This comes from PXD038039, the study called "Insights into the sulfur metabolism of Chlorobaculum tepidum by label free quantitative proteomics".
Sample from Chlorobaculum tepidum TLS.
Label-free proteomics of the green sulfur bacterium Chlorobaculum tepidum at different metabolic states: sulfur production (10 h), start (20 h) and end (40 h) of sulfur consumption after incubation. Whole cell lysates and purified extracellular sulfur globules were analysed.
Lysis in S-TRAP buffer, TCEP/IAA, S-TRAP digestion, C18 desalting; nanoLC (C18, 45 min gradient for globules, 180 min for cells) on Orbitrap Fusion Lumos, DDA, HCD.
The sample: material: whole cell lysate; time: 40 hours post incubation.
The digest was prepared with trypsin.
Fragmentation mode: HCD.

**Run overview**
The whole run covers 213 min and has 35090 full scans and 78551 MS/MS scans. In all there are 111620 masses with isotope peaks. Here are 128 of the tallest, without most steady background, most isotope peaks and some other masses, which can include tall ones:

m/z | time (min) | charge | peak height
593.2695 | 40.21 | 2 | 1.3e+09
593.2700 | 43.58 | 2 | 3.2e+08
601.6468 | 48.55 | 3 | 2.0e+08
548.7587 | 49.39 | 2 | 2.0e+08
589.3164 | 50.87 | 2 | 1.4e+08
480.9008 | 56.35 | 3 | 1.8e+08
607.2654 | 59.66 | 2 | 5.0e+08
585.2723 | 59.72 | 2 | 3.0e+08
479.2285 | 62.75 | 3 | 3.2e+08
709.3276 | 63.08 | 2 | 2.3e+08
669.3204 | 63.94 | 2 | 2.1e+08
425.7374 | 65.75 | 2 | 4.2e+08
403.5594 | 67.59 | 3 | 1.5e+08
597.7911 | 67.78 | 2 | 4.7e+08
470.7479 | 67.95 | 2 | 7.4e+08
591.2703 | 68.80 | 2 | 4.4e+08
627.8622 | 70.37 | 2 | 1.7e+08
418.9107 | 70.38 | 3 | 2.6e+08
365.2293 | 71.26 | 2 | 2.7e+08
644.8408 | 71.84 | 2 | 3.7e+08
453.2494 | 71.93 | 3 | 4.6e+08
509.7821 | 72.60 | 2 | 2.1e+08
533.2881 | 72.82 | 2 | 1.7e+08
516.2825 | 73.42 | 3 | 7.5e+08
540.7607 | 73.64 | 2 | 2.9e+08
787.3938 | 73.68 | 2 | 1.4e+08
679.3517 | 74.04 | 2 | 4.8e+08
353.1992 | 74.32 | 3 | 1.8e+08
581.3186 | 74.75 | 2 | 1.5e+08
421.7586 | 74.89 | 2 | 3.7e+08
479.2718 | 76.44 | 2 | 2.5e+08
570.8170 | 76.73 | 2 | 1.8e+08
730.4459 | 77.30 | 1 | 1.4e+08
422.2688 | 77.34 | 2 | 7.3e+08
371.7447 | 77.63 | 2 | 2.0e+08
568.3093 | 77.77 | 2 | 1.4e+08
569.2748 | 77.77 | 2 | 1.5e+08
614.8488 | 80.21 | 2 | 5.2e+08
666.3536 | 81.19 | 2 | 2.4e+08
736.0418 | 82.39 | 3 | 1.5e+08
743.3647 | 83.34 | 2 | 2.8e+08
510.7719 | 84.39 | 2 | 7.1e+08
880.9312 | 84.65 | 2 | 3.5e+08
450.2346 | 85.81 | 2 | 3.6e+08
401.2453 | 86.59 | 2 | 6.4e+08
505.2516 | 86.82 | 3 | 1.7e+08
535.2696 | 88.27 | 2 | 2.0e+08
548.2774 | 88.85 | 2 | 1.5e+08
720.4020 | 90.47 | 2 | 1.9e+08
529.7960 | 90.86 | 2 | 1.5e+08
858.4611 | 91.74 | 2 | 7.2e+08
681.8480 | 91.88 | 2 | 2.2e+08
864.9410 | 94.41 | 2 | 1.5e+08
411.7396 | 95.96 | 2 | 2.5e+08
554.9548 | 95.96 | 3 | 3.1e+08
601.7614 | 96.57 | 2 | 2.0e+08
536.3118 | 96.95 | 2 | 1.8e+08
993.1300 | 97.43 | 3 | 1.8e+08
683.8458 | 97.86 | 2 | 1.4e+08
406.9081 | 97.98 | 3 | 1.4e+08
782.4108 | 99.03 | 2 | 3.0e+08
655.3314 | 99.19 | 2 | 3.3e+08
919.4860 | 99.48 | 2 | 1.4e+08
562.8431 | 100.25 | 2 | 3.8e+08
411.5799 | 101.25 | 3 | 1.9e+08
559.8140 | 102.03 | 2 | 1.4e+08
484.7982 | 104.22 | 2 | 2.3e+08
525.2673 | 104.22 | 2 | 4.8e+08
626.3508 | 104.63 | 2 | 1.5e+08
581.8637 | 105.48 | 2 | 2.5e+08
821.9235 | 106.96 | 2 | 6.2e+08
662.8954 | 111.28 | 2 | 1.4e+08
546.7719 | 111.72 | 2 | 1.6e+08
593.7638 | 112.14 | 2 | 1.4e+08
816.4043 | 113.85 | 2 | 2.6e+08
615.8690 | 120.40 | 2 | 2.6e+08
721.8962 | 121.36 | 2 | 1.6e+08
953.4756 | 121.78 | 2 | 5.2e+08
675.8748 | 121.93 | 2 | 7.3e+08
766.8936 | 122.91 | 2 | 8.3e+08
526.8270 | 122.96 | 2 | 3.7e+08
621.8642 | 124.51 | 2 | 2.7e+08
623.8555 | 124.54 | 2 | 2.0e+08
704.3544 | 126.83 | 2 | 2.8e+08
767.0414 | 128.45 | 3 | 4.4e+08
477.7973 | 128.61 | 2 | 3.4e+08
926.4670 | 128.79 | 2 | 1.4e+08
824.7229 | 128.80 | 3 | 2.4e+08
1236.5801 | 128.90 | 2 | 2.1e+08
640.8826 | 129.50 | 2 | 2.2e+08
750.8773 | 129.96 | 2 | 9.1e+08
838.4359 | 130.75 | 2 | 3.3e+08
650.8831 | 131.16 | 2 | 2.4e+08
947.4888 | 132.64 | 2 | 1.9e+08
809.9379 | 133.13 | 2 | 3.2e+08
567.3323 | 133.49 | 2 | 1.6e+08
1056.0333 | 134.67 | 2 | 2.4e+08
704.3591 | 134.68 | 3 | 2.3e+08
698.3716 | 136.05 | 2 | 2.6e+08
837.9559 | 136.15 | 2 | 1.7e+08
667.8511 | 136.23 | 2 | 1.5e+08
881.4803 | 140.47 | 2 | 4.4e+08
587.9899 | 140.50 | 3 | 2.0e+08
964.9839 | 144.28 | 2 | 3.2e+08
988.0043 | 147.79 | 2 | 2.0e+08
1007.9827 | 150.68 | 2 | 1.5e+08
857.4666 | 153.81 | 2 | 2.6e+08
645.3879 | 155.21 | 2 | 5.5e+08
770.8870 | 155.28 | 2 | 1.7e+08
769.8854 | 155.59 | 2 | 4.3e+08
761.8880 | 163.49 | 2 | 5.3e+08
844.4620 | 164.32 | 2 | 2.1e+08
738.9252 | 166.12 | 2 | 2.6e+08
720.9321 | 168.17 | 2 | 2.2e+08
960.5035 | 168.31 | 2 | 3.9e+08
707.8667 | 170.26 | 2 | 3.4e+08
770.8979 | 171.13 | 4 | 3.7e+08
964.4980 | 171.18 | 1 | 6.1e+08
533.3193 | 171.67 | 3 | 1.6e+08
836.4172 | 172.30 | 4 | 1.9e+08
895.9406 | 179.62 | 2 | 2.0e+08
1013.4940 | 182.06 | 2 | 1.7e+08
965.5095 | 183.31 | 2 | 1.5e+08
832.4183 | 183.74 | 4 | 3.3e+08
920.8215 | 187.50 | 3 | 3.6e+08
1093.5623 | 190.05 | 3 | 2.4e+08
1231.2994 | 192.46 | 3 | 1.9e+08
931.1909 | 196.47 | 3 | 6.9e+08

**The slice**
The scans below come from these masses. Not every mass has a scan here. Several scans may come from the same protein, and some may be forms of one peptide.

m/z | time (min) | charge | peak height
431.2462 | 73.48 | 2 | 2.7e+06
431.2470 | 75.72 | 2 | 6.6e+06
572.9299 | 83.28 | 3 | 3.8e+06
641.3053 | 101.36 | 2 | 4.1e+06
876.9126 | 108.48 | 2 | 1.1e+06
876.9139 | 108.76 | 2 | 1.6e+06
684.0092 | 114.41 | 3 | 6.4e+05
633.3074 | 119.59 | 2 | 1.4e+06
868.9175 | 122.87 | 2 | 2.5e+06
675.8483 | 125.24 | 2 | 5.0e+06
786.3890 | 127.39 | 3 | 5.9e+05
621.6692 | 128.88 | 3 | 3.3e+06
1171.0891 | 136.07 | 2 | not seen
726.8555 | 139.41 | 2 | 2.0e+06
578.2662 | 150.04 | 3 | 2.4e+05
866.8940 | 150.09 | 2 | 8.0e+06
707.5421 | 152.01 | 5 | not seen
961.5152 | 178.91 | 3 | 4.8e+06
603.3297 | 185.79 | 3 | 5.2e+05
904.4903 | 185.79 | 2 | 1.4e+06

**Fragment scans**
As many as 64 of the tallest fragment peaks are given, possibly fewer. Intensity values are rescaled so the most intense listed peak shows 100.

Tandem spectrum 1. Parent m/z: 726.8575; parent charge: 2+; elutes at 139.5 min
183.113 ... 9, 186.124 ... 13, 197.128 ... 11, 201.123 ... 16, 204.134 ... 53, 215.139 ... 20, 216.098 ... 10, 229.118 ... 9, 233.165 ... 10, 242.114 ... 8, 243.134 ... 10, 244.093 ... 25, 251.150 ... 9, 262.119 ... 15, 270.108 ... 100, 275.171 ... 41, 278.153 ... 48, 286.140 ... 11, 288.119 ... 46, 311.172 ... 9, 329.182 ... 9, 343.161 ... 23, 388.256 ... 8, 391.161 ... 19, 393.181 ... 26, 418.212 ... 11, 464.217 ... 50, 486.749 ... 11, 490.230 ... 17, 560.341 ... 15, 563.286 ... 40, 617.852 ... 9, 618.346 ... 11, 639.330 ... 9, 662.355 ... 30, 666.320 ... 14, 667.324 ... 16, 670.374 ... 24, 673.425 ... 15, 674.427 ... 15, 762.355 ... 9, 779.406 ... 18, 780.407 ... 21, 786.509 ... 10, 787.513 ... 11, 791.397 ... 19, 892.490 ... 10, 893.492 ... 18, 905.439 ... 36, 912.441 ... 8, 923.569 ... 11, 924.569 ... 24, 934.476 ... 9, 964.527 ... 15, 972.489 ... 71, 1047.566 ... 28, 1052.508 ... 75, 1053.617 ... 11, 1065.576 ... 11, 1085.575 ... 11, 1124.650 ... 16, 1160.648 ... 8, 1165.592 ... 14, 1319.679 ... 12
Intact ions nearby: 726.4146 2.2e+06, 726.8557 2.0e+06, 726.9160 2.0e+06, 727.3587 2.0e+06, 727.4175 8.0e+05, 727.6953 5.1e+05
Best candidate: GTEIFNEVVADMK, 0.99
From: Alanine--tRNA ligase (alaS, Q8KG04)
Ion assignments:
mz,ion
270.108,b3-H2O
1052.508,y9
464.217,y4
278.153,y2
288.119,b3
563.286,y5
905.439,y8
662.355,y6
393.181,y3
343.161,int(NEV)
391.161,int(FNE)
791.397,y7
490.230,int(FNEV)
1165.592,y10
286.140,int(VAD)
Looks chimeric with: LSQAEHLLATLAGK (2+, m/z 726.41): b2 201.123, y2 204.134, y3 275.171, b3 329.182, y4 388.256, y6 560.341, b6 666.320, y7 673.425, b7 779.406, y8 786.509, b8 892.490, y9 923.569

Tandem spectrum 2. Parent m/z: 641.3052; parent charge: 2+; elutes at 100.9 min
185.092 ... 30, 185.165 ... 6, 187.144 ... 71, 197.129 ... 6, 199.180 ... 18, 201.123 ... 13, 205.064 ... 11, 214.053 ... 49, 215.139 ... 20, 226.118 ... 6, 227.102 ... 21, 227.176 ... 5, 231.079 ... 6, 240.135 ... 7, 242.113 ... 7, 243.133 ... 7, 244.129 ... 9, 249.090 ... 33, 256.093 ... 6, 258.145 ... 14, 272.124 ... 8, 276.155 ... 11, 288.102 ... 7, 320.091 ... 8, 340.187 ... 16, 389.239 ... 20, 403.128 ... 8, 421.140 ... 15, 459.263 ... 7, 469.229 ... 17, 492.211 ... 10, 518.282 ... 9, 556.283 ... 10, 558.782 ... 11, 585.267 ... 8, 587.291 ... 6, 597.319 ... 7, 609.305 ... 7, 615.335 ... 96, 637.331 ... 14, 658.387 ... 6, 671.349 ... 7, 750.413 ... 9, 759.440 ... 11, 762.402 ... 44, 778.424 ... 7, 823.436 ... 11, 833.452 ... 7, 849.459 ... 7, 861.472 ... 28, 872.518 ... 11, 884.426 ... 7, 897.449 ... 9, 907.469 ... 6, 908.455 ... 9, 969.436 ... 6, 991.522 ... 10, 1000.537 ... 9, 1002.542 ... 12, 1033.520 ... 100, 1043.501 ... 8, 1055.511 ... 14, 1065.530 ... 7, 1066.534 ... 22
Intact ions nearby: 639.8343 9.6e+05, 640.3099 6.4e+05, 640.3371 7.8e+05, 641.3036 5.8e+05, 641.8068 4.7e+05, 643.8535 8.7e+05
Best candidate: TM(ox)GDVFPELEK, 0.99
From: Alanine--tRNA ligase (alaS, Q8KG04)
Ion assignments:
mz,ion
1033.520,y9
615.335,y5
762.402,y6
249.090,b2
185.092,b2-CH4SO
861.472,y7
389.239,y3
469.229,int(PELE)
340.187,int(PEL)
421.140,b4
258.145,y2-H2O
276.155,y2
518.282,y4
272.124,int(GDV)
320.091,int(M(ox)GD)
403.128,b4-H2O
288.102,b3-H2O
242.113,b3-CH4SO
597.319,y5-H2O
609.305,parent-CH4SO^2+
231.079,b2-H2O

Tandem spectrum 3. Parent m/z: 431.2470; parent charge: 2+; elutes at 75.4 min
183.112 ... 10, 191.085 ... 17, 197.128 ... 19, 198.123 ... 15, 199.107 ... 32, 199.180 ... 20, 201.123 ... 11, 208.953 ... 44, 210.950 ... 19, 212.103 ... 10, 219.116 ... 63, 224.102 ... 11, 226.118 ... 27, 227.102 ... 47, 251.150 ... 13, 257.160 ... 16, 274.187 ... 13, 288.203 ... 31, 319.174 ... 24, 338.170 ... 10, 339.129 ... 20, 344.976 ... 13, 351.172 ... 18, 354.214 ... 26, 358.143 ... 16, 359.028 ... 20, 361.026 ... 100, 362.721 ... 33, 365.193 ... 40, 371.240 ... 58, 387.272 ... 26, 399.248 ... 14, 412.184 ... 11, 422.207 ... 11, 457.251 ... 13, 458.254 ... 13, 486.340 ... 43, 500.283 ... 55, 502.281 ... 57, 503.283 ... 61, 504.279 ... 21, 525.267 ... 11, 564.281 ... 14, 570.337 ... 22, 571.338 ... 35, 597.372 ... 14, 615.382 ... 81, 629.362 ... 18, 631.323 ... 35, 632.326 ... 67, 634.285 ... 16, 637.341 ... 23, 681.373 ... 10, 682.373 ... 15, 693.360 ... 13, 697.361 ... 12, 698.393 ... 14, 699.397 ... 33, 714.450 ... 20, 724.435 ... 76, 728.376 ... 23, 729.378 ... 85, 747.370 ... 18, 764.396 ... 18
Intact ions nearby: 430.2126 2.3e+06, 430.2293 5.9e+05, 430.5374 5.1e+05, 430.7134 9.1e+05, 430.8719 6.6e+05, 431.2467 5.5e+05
Best candidate: M(ox)VEVLVR, 0.99
From: Alanine--tRNA ligase (alaS, Q8KG04)
Ion assignments:
mz,ion
615.382,y5
219.116,a2
486.340,y4
387.272,y3
714.450,y6
358.143,b3-H2O
257.160,y2-NH3
399.248,parent-CH4SO^2+
597.372,y5-H2O
274.187,y2
183.112,b2-CH4SO

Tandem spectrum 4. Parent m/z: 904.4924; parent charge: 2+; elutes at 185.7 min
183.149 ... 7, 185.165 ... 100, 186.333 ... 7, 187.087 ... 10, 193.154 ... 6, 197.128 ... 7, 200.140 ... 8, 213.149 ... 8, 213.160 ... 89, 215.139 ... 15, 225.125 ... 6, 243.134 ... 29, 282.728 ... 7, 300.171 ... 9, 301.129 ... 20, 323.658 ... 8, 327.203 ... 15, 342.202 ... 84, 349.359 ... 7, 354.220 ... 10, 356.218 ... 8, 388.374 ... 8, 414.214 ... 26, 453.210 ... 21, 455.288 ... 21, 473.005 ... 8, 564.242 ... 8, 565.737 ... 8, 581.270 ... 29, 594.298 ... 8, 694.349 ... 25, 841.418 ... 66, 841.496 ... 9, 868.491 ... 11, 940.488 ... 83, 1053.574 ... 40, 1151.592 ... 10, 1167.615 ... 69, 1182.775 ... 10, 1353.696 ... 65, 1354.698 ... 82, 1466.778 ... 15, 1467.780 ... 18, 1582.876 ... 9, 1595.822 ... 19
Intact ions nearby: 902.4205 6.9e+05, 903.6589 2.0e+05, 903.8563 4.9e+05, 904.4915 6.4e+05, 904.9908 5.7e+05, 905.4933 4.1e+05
Best candidate: VIELWNLVFIQYDR, 0.99
From: Alanine--tRNA ligase (alaS, Q8KG04)
Ion assignments:
mz,ion
185.165,a2
213.160,b2
342.202,b3
940.488,y7
1354.698,y10 iso1
1167.615,y9
841.418,y6
1353.696,y10
1053.574,y8
581.270,y4
243.134,int(IE)
414.214,int(LWN)
694.349,y5
453.210,y3
455.288,b4
301.129,int(WN)
1595.822,y12
1467.780,y11 iso1
215.139,int(IE-CO)
1466.778,y11
327.203,int(NLV)
868.491,b7
300.171,int(LW)
356.218,int(IEL)
564.242,y4-NH3
225.125,int(IE-H2O)

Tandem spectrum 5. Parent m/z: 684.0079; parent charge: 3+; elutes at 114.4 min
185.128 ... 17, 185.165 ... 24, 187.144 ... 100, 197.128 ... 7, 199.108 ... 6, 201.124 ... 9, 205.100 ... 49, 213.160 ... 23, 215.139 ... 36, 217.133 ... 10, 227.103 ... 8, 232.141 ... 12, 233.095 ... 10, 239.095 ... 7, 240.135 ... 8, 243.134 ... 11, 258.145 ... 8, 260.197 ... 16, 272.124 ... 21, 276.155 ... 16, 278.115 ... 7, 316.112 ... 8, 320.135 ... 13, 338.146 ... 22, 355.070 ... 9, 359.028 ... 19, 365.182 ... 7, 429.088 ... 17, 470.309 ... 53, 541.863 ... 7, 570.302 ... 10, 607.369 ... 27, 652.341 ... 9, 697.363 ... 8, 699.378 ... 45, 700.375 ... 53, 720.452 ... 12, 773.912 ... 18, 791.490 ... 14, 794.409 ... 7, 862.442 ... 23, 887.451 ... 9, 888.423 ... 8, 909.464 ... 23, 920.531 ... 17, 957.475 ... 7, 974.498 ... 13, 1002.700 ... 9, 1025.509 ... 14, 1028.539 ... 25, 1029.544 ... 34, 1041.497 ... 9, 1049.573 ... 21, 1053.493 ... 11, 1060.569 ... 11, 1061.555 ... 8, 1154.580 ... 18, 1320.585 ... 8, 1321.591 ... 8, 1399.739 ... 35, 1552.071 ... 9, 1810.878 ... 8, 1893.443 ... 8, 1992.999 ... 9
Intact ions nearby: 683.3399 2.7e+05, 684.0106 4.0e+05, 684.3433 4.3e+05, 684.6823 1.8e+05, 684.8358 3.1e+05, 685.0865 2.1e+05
Best candidate: TMGDVFPELEKQQATVEK, 0.90
From: Alanine--tRNA ligase (alaS, Q8KG04)
Ion assignments:
mz,ion
700.375,y12^2+
205.100,a2
1399.739,y12
909.464,y16^2+
272.124,int(GDV)
773.912,y13^2+
276.155,y2
1025.509,parent^2+
1060.569,y9
233.095,b2
258.145,y2-H2O

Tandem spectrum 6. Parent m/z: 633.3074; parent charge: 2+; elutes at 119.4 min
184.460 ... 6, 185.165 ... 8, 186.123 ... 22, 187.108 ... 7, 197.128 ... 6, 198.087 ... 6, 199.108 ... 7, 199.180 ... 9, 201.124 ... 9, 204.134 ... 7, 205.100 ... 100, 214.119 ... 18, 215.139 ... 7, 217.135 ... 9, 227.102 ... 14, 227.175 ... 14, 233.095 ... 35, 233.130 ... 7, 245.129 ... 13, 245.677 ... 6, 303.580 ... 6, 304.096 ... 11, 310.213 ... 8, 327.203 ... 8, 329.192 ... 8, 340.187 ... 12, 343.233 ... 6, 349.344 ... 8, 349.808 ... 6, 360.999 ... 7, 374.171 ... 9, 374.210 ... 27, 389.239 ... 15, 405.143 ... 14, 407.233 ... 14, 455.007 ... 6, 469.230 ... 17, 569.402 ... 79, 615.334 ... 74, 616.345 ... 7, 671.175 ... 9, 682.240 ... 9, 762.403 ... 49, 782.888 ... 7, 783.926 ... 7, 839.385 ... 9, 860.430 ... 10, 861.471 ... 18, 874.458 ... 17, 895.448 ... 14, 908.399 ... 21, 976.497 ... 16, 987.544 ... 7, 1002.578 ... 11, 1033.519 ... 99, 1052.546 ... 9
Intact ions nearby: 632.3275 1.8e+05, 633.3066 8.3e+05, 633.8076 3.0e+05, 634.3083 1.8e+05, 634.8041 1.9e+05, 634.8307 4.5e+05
Against scan 2, the neutral mass is about 16.00 Da lighter. The peaks in common include scan 2's y3, y5, y6, y7 and y9. Moved by the same mass: that scan's b2 to 233.095, b4 to 405.143.
Best candidate: TMGDVFPELEK, 0.99
From: Alanine--tRNA ligase (alaS, Q8KG04)
Ion assignments:
mz,ion
205.100,a2
1033.519,y9
615.334,y5
762.403,y6
233.095,b2
861.471,y7
469.230,int(PELE)
976.497,y8
389.239,y3
227.102,int(PE)
405.143,b4
245.129,int(FP)
340.187,int(PEL)
304.096,int(MGD)
374.171,int(FPE)
217.135,int(FP-CO)
199.108,int(PE-CO)

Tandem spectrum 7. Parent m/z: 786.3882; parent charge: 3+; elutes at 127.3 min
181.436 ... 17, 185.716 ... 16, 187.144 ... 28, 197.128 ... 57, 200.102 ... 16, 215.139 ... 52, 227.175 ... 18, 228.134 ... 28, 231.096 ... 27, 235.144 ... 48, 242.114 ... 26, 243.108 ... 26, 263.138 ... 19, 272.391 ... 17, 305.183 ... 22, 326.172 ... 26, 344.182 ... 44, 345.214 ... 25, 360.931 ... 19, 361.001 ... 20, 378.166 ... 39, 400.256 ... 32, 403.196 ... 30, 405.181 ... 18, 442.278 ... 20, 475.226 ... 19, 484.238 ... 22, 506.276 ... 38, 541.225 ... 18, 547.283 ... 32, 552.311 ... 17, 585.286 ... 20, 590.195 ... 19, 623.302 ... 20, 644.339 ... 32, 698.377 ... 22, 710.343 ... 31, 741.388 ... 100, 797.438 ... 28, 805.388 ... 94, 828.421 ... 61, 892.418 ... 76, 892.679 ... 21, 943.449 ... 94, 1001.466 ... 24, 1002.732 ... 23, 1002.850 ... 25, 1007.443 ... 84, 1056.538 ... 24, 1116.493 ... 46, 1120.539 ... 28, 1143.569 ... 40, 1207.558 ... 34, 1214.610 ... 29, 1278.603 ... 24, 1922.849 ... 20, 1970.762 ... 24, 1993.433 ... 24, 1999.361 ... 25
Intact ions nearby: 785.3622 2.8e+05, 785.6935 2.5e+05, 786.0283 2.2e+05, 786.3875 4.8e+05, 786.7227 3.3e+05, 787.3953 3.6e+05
Best candidate: ITELTGTVYTASLDSPSDIAM(ox)R, 0.90
From: Alanine--tRNA ligase (alaS, Q8KG04)
Ion assignments:
mz,ion
741.388,y7-CH4SO
943.449,y9-CH4SO
805.388,y7
1007.443,y9
892.418,y8
828.421,y8-CH4SO
197.128,b2-H2O
215.139,b2
344.182,b3
1143.569,y11-CH4SO
506.276,y4
1207.558,y11
644.339,y6-CH4SO
403.196,y7^2+
1120.539,y10
187.144,a2
797.438,b8-H2O
326.172,b3-H2O
1056.538,y10-CH4SO
1278.603,y12
698.377,b7-H2O
484.238,int(PSDIA)
442.278,y4-CH4SO
Looks chimeric with: VYDYVGWQNIDGAYYNQTGK (3+, m/z 785.36): b2 263.138, y3 305.183, b3 378.166, b4 541.225, y5 547.283, y6 710.343, y9 1001.466, y10 1116.493

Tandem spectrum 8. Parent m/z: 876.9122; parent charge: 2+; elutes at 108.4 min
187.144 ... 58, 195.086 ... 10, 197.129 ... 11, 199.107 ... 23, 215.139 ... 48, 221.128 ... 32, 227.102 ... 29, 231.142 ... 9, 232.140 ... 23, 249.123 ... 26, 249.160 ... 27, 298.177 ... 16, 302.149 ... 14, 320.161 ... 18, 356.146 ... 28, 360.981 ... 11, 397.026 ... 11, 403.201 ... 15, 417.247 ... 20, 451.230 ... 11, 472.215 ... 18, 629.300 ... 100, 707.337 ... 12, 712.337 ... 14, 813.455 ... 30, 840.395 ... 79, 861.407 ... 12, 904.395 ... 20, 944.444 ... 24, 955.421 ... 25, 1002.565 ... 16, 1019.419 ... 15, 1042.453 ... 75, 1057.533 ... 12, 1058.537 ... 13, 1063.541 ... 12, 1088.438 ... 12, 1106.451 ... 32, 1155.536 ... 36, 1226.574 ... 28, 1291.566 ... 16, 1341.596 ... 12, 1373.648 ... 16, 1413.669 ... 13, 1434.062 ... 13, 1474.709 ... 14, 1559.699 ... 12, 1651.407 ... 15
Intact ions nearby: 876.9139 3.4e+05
Best candidate: TLTFALSDGAM(ox)PGNEGR, 0.90
From: Alanine--tRNA ligase (alaS, Q8KG04)
Ion assignments:
mz,ion
629.300,y6
840.395,y9-CH4SO
1042.453,y11-CH4SO
187.144,a2
215.139,b2
1155.536,y12-CH4SO
1106.451,y11
1226.574,y13-CH4SO
955.421,y10-CH4SO
232.140,y2
904.395,y9
320.161,int(TFA)
1373.648,y14-CH4SO
298.177,b3-H2O
1019.419,y10
302.149,int(TFA-H2O)
712.337,y7-CH4SO
1088.438,y11-H2O
197.129,b2-H2O

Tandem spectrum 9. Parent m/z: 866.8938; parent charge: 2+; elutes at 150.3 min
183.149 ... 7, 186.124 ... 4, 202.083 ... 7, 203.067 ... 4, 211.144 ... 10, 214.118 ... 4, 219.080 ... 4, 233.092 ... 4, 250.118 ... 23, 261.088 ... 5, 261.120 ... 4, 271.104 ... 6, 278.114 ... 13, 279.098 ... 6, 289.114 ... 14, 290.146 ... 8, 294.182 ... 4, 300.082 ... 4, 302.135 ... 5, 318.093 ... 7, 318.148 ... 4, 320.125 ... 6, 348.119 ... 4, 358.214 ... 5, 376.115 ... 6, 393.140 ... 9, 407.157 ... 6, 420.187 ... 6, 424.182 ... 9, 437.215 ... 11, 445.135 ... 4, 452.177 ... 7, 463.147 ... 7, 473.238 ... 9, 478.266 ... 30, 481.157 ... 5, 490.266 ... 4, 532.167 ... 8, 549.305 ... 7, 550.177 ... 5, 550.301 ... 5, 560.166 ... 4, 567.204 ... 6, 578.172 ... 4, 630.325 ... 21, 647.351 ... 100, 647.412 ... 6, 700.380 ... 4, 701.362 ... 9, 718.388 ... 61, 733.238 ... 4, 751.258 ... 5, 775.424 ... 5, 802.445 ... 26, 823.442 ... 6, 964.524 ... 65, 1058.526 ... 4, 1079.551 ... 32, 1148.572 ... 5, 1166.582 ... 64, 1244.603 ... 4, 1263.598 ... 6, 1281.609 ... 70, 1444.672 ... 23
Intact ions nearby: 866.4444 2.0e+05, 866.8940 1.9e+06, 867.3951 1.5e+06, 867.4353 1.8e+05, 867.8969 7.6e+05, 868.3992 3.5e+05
Best candidate: SSNYDSDVFAPLFDR, 0.99
From: Alanine--tRNA ligase (alaS, Q8KG04)
Ion assignments:
mz,ion
647.351,y5
1281.609,y11
964.524,y8
1166.582,y10
718.388,y6
1079.551,y9
1444.672,y12
250.118,int(NY-CO)
630.325,y5-NH3
289.114,b3
278.114,int(NY)
437.215,y3
211.144,int(PL)
393.140,int(NYD)
701.362,y6-NH3
473.238,int(PLFD)
424.182,a4
290.146,y2
318.093,int(DSD)
183.149,int(PL-CO)
452.177,b4
202.083,int(SN)
279.098,int(YD)
271.104,b3-H2O
420.187,y3-NH3
1263.598,y11-H2O
567.204,b5
481.157,int(YDSD)
550.177,b5-NH3
550.301,y4
302.135,int(SDV)
358.214,int(PLF)
751.258,b7-H2O
1148.572,y10-H2O
261.120,a3
300.082,int(DSD-H2O)
203.067,int(DS)
700.380,y6-H2O

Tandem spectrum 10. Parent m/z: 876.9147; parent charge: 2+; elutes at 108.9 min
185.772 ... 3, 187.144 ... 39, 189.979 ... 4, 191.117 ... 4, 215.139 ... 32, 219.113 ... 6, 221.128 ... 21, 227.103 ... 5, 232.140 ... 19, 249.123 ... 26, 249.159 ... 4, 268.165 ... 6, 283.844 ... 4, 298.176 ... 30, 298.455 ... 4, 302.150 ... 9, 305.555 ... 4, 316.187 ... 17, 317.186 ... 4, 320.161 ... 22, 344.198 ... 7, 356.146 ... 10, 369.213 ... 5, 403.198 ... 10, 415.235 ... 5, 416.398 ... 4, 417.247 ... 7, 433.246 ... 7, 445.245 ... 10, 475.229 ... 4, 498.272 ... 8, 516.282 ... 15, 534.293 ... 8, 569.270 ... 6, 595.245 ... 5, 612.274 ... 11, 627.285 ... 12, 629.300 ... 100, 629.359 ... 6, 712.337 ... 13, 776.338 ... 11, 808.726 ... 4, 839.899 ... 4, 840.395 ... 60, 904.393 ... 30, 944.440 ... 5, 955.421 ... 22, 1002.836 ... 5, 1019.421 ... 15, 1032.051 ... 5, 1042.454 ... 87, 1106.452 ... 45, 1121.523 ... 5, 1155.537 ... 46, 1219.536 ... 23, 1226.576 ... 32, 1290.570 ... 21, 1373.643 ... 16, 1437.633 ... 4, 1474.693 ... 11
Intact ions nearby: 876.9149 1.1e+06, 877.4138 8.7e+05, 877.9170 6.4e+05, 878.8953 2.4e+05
Same precursor as scan 8. Recurring here: scan 8's b2, y2, y6, y9, y10 and y11.
Best candidate: TLTFALSDGAM(ox)PGNEGR, 0.99
From: Alanine--tRNA ligase (alaS, Q8KG04)
Ion assignments:
mz,ion
629.300,y6
1042.454,y11-CH4SO
840.395,y9-CH4SO
1155.537,y12-CH4SO
1106.452,y11
187.144,a2
215.139,b2
1226.576,y13-CH4SO
904.393,y9
298.176,b3-H2O
249.123,int(TF)
1219.536,y12
955.421,y10-CH4SO
320.161,int(TFA)
1290.570,y13
221.128,int(TF-CO)
232.140,y2
316.187,b3
1373.643,y14-CH4SO
516.282,b5-H2O
1019.421,y10
712.337,y7-CH4SO
776.338,y7
612.274,y6-NH3
1474.693,y15-CH4SO
445.245,b4-H2O
302.150,int(TFA-H2O)
534.293,b5
433.246,int(LTFA)
219.113,int(FA)
629.359,b6-H2O
191.117,int(FA-CO)
1437.633,y14
475.229,y4

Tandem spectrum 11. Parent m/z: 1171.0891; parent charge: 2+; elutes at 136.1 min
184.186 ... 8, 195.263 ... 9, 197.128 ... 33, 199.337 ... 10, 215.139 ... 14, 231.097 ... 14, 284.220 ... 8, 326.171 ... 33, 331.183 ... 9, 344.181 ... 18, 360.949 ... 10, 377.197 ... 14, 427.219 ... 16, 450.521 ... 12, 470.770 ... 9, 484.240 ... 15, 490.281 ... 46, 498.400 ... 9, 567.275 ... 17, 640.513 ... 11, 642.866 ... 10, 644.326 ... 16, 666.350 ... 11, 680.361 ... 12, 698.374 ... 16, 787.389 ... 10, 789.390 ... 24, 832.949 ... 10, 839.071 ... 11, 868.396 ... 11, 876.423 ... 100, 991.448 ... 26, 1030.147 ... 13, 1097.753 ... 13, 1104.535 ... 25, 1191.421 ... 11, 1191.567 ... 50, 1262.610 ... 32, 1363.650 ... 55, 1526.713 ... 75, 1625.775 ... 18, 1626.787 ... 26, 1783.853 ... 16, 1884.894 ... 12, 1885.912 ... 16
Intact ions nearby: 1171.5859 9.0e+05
Compared with scan 7, this peptide measures about 15.98 Da lighter. Shared peaks include that scan's b2 and b3. Moved by the same mass: that scan's y7 to 789.390, y8 to 876.423, y9 to 991.448, y10 to 1104.535, y11 to 1191.567.
Best candidate: ITELTGTVYTASLDSPSDIAMR, 0.99
From: Alanine--tRNA ligase (alaS, Q8KG04)
Ion assignments:
mz,ion
876.423,y8
1526.713,y14
1363.650,y13
1191.567,y11
490.281,y4
326.171,b3-H2O
197.128,b2-H2O
1262.610,y12
1626.787,y15 iso1
991.448,y9
1104.535,y10
789.390,y7
344.181,b3
1625.775,y15
1783.853,y17
698.374,b7-H2O
1885.912,y18 iso1
484.240,int(PSDIA)
231.097,int(TE)
215.139,b2
377.197,y3
1884.894,y18

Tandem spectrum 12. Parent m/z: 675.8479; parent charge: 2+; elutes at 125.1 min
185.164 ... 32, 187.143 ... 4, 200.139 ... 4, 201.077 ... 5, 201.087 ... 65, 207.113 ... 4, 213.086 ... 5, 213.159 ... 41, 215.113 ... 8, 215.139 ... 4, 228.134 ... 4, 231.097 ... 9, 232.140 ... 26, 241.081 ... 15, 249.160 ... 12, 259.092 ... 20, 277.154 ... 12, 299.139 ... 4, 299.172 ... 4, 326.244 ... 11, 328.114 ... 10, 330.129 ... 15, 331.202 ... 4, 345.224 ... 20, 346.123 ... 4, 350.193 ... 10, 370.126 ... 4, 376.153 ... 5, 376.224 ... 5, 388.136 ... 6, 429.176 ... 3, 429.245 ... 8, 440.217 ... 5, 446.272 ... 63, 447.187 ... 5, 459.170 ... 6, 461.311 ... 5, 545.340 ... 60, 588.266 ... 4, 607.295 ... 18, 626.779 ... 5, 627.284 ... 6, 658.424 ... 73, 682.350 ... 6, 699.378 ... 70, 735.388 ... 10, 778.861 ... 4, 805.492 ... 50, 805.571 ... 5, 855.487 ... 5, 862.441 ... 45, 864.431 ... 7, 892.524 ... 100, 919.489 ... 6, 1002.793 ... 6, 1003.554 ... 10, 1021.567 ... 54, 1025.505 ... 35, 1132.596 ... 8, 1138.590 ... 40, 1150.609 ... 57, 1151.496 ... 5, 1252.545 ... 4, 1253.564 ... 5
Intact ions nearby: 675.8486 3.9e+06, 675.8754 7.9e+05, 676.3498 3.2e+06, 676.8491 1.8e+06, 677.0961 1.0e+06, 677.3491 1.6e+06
Best candidate: AEEESFLVTLGR, 0.99
From: Alanine--tRNA ligase (alaS, Q8KG04)
Ion assignments:
mz,ion
892.524,y8
658.424,y6
201.087,b2
446.272,y4
545.340,y5
1150.609,y10
1021.567,y9
805.492,y7
232.140,y2
259.092,int(EE)
345.224,y3
241.081,int(EE-H2O)
330.129,b3
1003.554,y9-H2O
328.114,int(EES-H2O)
231.097,int(EE-CO)
215.113,y2-NH3
1132.596,y10-H2O
429.245,y4-NH3
459.170,b4
388.136,int(EEE)
346.123,int(EES)
370.126,int(EEE-H2O)
187.143,int(TL-CO)
215.139,int(TL)
Looks chimeric with: LVLYYPQEIGR (2+, m/z 675.88): b2 213.159, b3 326.244, y6 699.378, y7 862.441, y8 1025.505, y9 1138.590

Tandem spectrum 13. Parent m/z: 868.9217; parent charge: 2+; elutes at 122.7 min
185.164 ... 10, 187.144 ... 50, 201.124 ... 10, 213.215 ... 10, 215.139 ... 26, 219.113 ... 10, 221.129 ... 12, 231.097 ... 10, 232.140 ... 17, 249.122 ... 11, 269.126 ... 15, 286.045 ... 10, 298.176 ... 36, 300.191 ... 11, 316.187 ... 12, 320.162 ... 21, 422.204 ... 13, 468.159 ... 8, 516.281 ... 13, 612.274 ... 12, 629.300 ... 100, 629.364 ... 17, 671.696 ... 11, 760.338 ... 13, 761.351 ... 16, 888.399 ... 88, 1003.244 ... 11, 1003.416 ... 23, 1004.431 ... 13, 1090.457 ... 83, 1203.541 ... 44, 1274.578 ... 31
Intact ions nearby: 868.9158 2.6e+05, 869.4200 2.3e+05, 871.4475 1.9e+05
Against scan 8, the neutral mass is about 15.98 Da lighter. The peaks in common include that scan's b2, y2 and y6. Shifted by that mass: scan 8's y9 to 888.399, y11 to 1090.457.
Best candidate: TLTFALSDGAMPGNEGR, 0.90
From: Alanine--tRNA ligase (alaS, Q8KG04)
Ion assignments:
mz,ion
629.300,y6
888.399,y9
1090.457,y11
187.144,a2
1203.541,y12
298.176,b3-H2O
1274.578,y13
215.139,b2
320.162,int(TFA)
629.364,b6-H2O
232.140,y2
269.126,int(PGN)
760.338,y7
516.281,b5-H2O
316.187,b3
221.129,int(TF-CO)
612.274,y6-NH3
249.122,int(TF)
219.113,int(FA)
201.124,int(LS)

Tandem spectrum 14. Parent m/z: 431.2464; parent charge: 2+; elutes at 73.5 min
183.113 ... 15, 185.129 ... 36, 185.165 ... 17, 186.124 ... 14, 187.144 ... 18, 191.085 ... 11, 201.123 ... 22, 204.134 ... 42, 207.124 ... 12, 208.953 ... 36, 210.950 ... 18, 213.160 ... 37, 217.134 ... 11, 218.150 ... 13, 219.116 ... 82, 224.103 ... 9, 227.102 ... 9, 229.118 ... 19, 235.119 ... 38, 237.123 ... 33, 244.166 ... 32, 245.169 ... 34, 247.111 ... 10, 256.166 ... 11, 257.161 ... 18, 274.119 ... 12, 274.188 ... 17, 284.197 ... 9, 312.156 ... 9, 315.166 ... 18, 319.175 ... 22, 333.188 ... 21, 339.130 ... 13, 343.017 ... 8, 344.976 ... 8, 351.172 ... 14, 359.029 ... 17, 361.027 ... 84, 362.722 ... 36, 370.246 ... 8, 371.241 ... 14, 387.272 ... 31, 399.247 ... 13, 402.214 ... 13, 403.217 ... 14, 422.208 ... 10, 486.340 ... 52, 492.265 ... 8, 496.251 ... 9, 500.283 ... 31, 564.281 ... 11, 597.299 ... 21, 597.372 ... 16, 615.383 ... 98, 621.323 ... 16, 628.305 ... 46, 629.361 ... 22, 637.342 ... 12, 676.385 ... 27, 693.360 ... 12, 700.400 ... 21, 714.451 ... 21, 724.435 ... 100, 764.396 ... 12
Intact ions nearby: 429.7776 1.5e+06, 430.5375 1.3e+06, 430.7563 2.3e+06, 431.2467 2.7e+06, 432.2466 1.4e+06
The same precursor as scan 3, but 2 min earlier. Recurring here: that scan's y2, y3, y4, y5 and y6.
Best candidate: M(ox)VEVLVR, 0.99
From: Alanine--tRNA ligase (alaS, Q8KG04)
Ion assignments:
mz,ion
615.383,y5
219.116,a2
486.340,y4
387.272,y3
714.451,y6
257.161,y2-NH3
274.188,y2
597.372,y5-H2O
183.113,b2-CH4SO
399.247,parent-CH4SO^2+
247.111,b2
312.156,b3-CH4SO
370.246,y3-NH3

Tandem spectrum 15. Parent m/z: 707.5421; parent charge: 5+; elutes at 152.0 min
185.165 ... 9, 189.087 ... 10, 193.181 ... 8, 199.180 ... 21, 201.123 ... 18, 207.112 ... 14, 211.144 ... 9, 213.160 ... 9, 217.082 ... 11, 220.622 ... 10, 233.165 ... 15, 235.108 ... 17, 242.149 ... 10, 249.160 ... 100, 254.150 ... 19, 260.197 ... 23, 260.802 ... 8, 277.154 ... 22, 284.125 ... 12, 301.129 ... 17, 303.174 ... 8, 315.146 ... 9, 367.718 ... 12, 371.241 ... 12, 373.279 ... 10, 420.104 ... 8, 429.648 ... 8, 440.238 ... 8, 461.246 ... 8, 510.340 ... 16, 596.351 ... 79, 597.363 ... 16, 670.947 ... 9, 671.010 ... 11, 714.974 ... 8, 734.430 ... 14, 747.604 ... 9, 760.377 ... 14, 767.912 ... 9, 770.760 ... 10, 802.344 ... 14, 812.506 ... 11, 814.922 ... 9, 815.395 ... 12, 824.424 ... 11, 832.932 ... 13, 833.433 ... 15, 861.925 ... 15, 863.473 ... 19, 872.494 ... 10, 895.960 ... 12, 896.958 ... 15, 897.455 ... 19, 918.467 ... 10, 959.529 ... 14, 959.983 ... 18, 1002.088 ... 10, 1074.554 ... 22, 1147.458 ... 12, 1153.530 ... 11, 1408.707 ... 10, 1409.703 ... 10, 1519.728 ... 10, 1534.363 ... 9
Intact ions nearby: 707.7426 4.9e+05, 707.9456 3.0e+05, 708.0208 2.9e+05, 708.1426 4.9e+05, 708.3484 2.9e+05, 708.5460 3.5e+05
Best candidate: LYATVYHDDEESFKLWQSETDIEHSHILK, 0.90
From: Alanine--tRNA ligase (alaS, Q8KG04)
Ion assignments:
mz,ion
249.160,a2
260.197,y2
1074.554,y9-NH3
277.154,b2
863.473,y7
510.340,y4
861.925,y14^2+
760.377,y13-NH3^2+
734.430,y6
959.529,y8-NH3
367.718,y6^2+
1409.703,y12 iso1
1519.728,y13-NH3
918.467,y15^2+
1408.707,y12
373.279,y3

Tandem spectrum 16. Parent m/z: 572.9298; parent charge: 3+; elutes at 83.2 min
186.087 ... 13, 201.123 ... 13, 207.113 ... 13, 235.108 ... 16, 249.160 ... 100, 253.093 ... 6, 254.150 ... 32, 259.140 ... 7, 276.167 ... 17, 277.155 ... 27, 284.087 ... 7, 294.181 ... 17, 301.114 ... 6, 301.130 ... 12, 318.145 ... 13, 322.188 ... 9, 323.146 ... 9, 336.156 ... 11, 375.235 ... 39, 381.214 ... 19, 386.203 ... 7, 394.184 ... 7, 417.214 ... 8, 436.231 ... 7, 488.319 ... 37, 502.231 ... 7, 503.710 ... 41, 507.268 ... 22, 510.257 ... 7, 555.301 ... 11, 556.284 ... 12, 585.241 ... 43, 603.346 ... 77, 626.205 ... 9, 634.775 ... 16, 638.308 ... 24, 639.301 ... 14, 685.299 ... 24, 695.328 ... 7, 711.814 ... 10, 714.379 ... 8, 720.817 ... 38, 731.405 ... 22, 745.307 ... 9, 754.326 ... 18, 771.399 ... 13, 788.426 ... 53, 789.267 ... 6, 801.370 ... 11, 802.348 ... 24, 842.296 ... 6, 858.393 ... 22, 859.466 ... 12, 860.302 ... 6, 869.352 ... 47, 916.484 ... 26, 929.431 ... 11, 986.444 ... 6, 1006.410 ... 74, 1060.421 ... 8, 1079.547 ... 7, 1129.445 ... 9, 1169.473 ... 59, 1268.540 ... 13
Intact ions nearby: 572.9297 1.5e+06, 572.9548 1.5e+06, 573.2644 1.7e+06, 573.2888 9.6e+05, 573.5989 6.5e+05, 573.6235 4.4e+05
Best candidate: LYATVYHDDEESFK, 0.99
From: Alanine--tRNA ligase (alaS, Q8KG04)
Ion assignments:
mz,ion
249.160,a2
1006.410,y8
1169.473,y9
869.352,y7
585.241,y9^2+
503.710,y8^2+
720.817,y12^2+
277.155,b2
685.299,y11^2+
802.348,y13^2+
381.214,y3
754.326,y6
294.181,y2
235.108,int(YA)
634.775,y10^2+
639.301,y5
318.145,int(YAT-H2O)
207.113,int(YA-CO)
201.123,int(TV)
1268.540,y10
301.130,int(YH)
336.156,int(YAT)
711.814,y12-H2O^2+
510.257,y4
253.093,int(HD)
Looks chimeric with: IAHNAMYGAGQDIVTR (3+, m/z 572.95): y2 276.167, b3 322.188, y3 375.235, b4 436.231, y4 488.319, b5 507.268, y5 603.346, b6 638.308, y6 731.405, y7 788.426, b7 801.370, b8 858.393, y8 859.466, y9 916.484, b9 929.431, y10 1079.547

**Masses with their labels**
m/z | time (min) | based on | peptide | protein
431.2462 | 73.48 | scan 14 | M(ox)VEVLVR | alaS
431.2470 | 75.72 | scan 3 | M(ox)VEVLVR | alaS
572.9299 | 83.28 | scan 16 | LYATVYHDDEESFK | alaS
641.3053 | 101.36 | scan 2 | TM(ox)GDVFPELEK | alaS
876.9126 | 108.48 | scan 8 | TLTFALSDGAM(ox)PGNEGR | alaS
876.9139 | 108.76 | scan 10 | TLTFALSDGAM(ox)PGNEGR | alaS
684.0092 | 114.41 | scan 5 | TMGDVFPELEKQQATVEK | alaS
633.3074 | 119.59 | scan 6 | TMGDVFPELEK | alaS
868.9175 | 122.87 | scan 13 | TLTFALSDGAMPGNEGR | alaS
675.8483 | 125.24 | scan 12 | AEEESFLVTLGR | alaS
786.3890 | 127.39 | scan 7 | ITELTGTVYTASLDSPSDIAM(ox)R | alaS
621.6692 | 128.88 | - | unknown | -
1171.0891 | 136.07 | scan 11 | ITELTGTVYTASLDSPSDIAMR | alaS
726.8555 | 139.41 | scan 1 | GTEIFNEVVADMK | alaS
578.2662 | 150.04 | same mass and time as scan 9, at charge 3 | SSNYDSDVFAPLFDR | alaS
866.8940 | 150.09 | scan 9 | SSNYDSDVFAPLFDR | alaS
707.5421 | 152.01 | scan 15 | LYATVYHDDEESFKLWQSETDIEHSHILK | alaS
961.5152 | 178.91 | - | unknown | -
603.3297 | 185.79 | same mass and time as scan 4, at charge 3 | VIELWNLVFIQYDR | alaS
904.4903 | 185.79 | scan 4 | VIELWNLVFIQYDR | alaS

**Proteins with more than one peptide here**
- Scans 1, 2, 3, 4, 5, 6, 7, 8, 9, 10, 11, 12, 13, 14, 15 and 16: 11 peptides of Alanine--tRNA ligase (alaS, Q8KG04). These scans cover residues 124-152, 195-208, 239-275, 283-299, 327-351 and 355-379 of its 885 residues.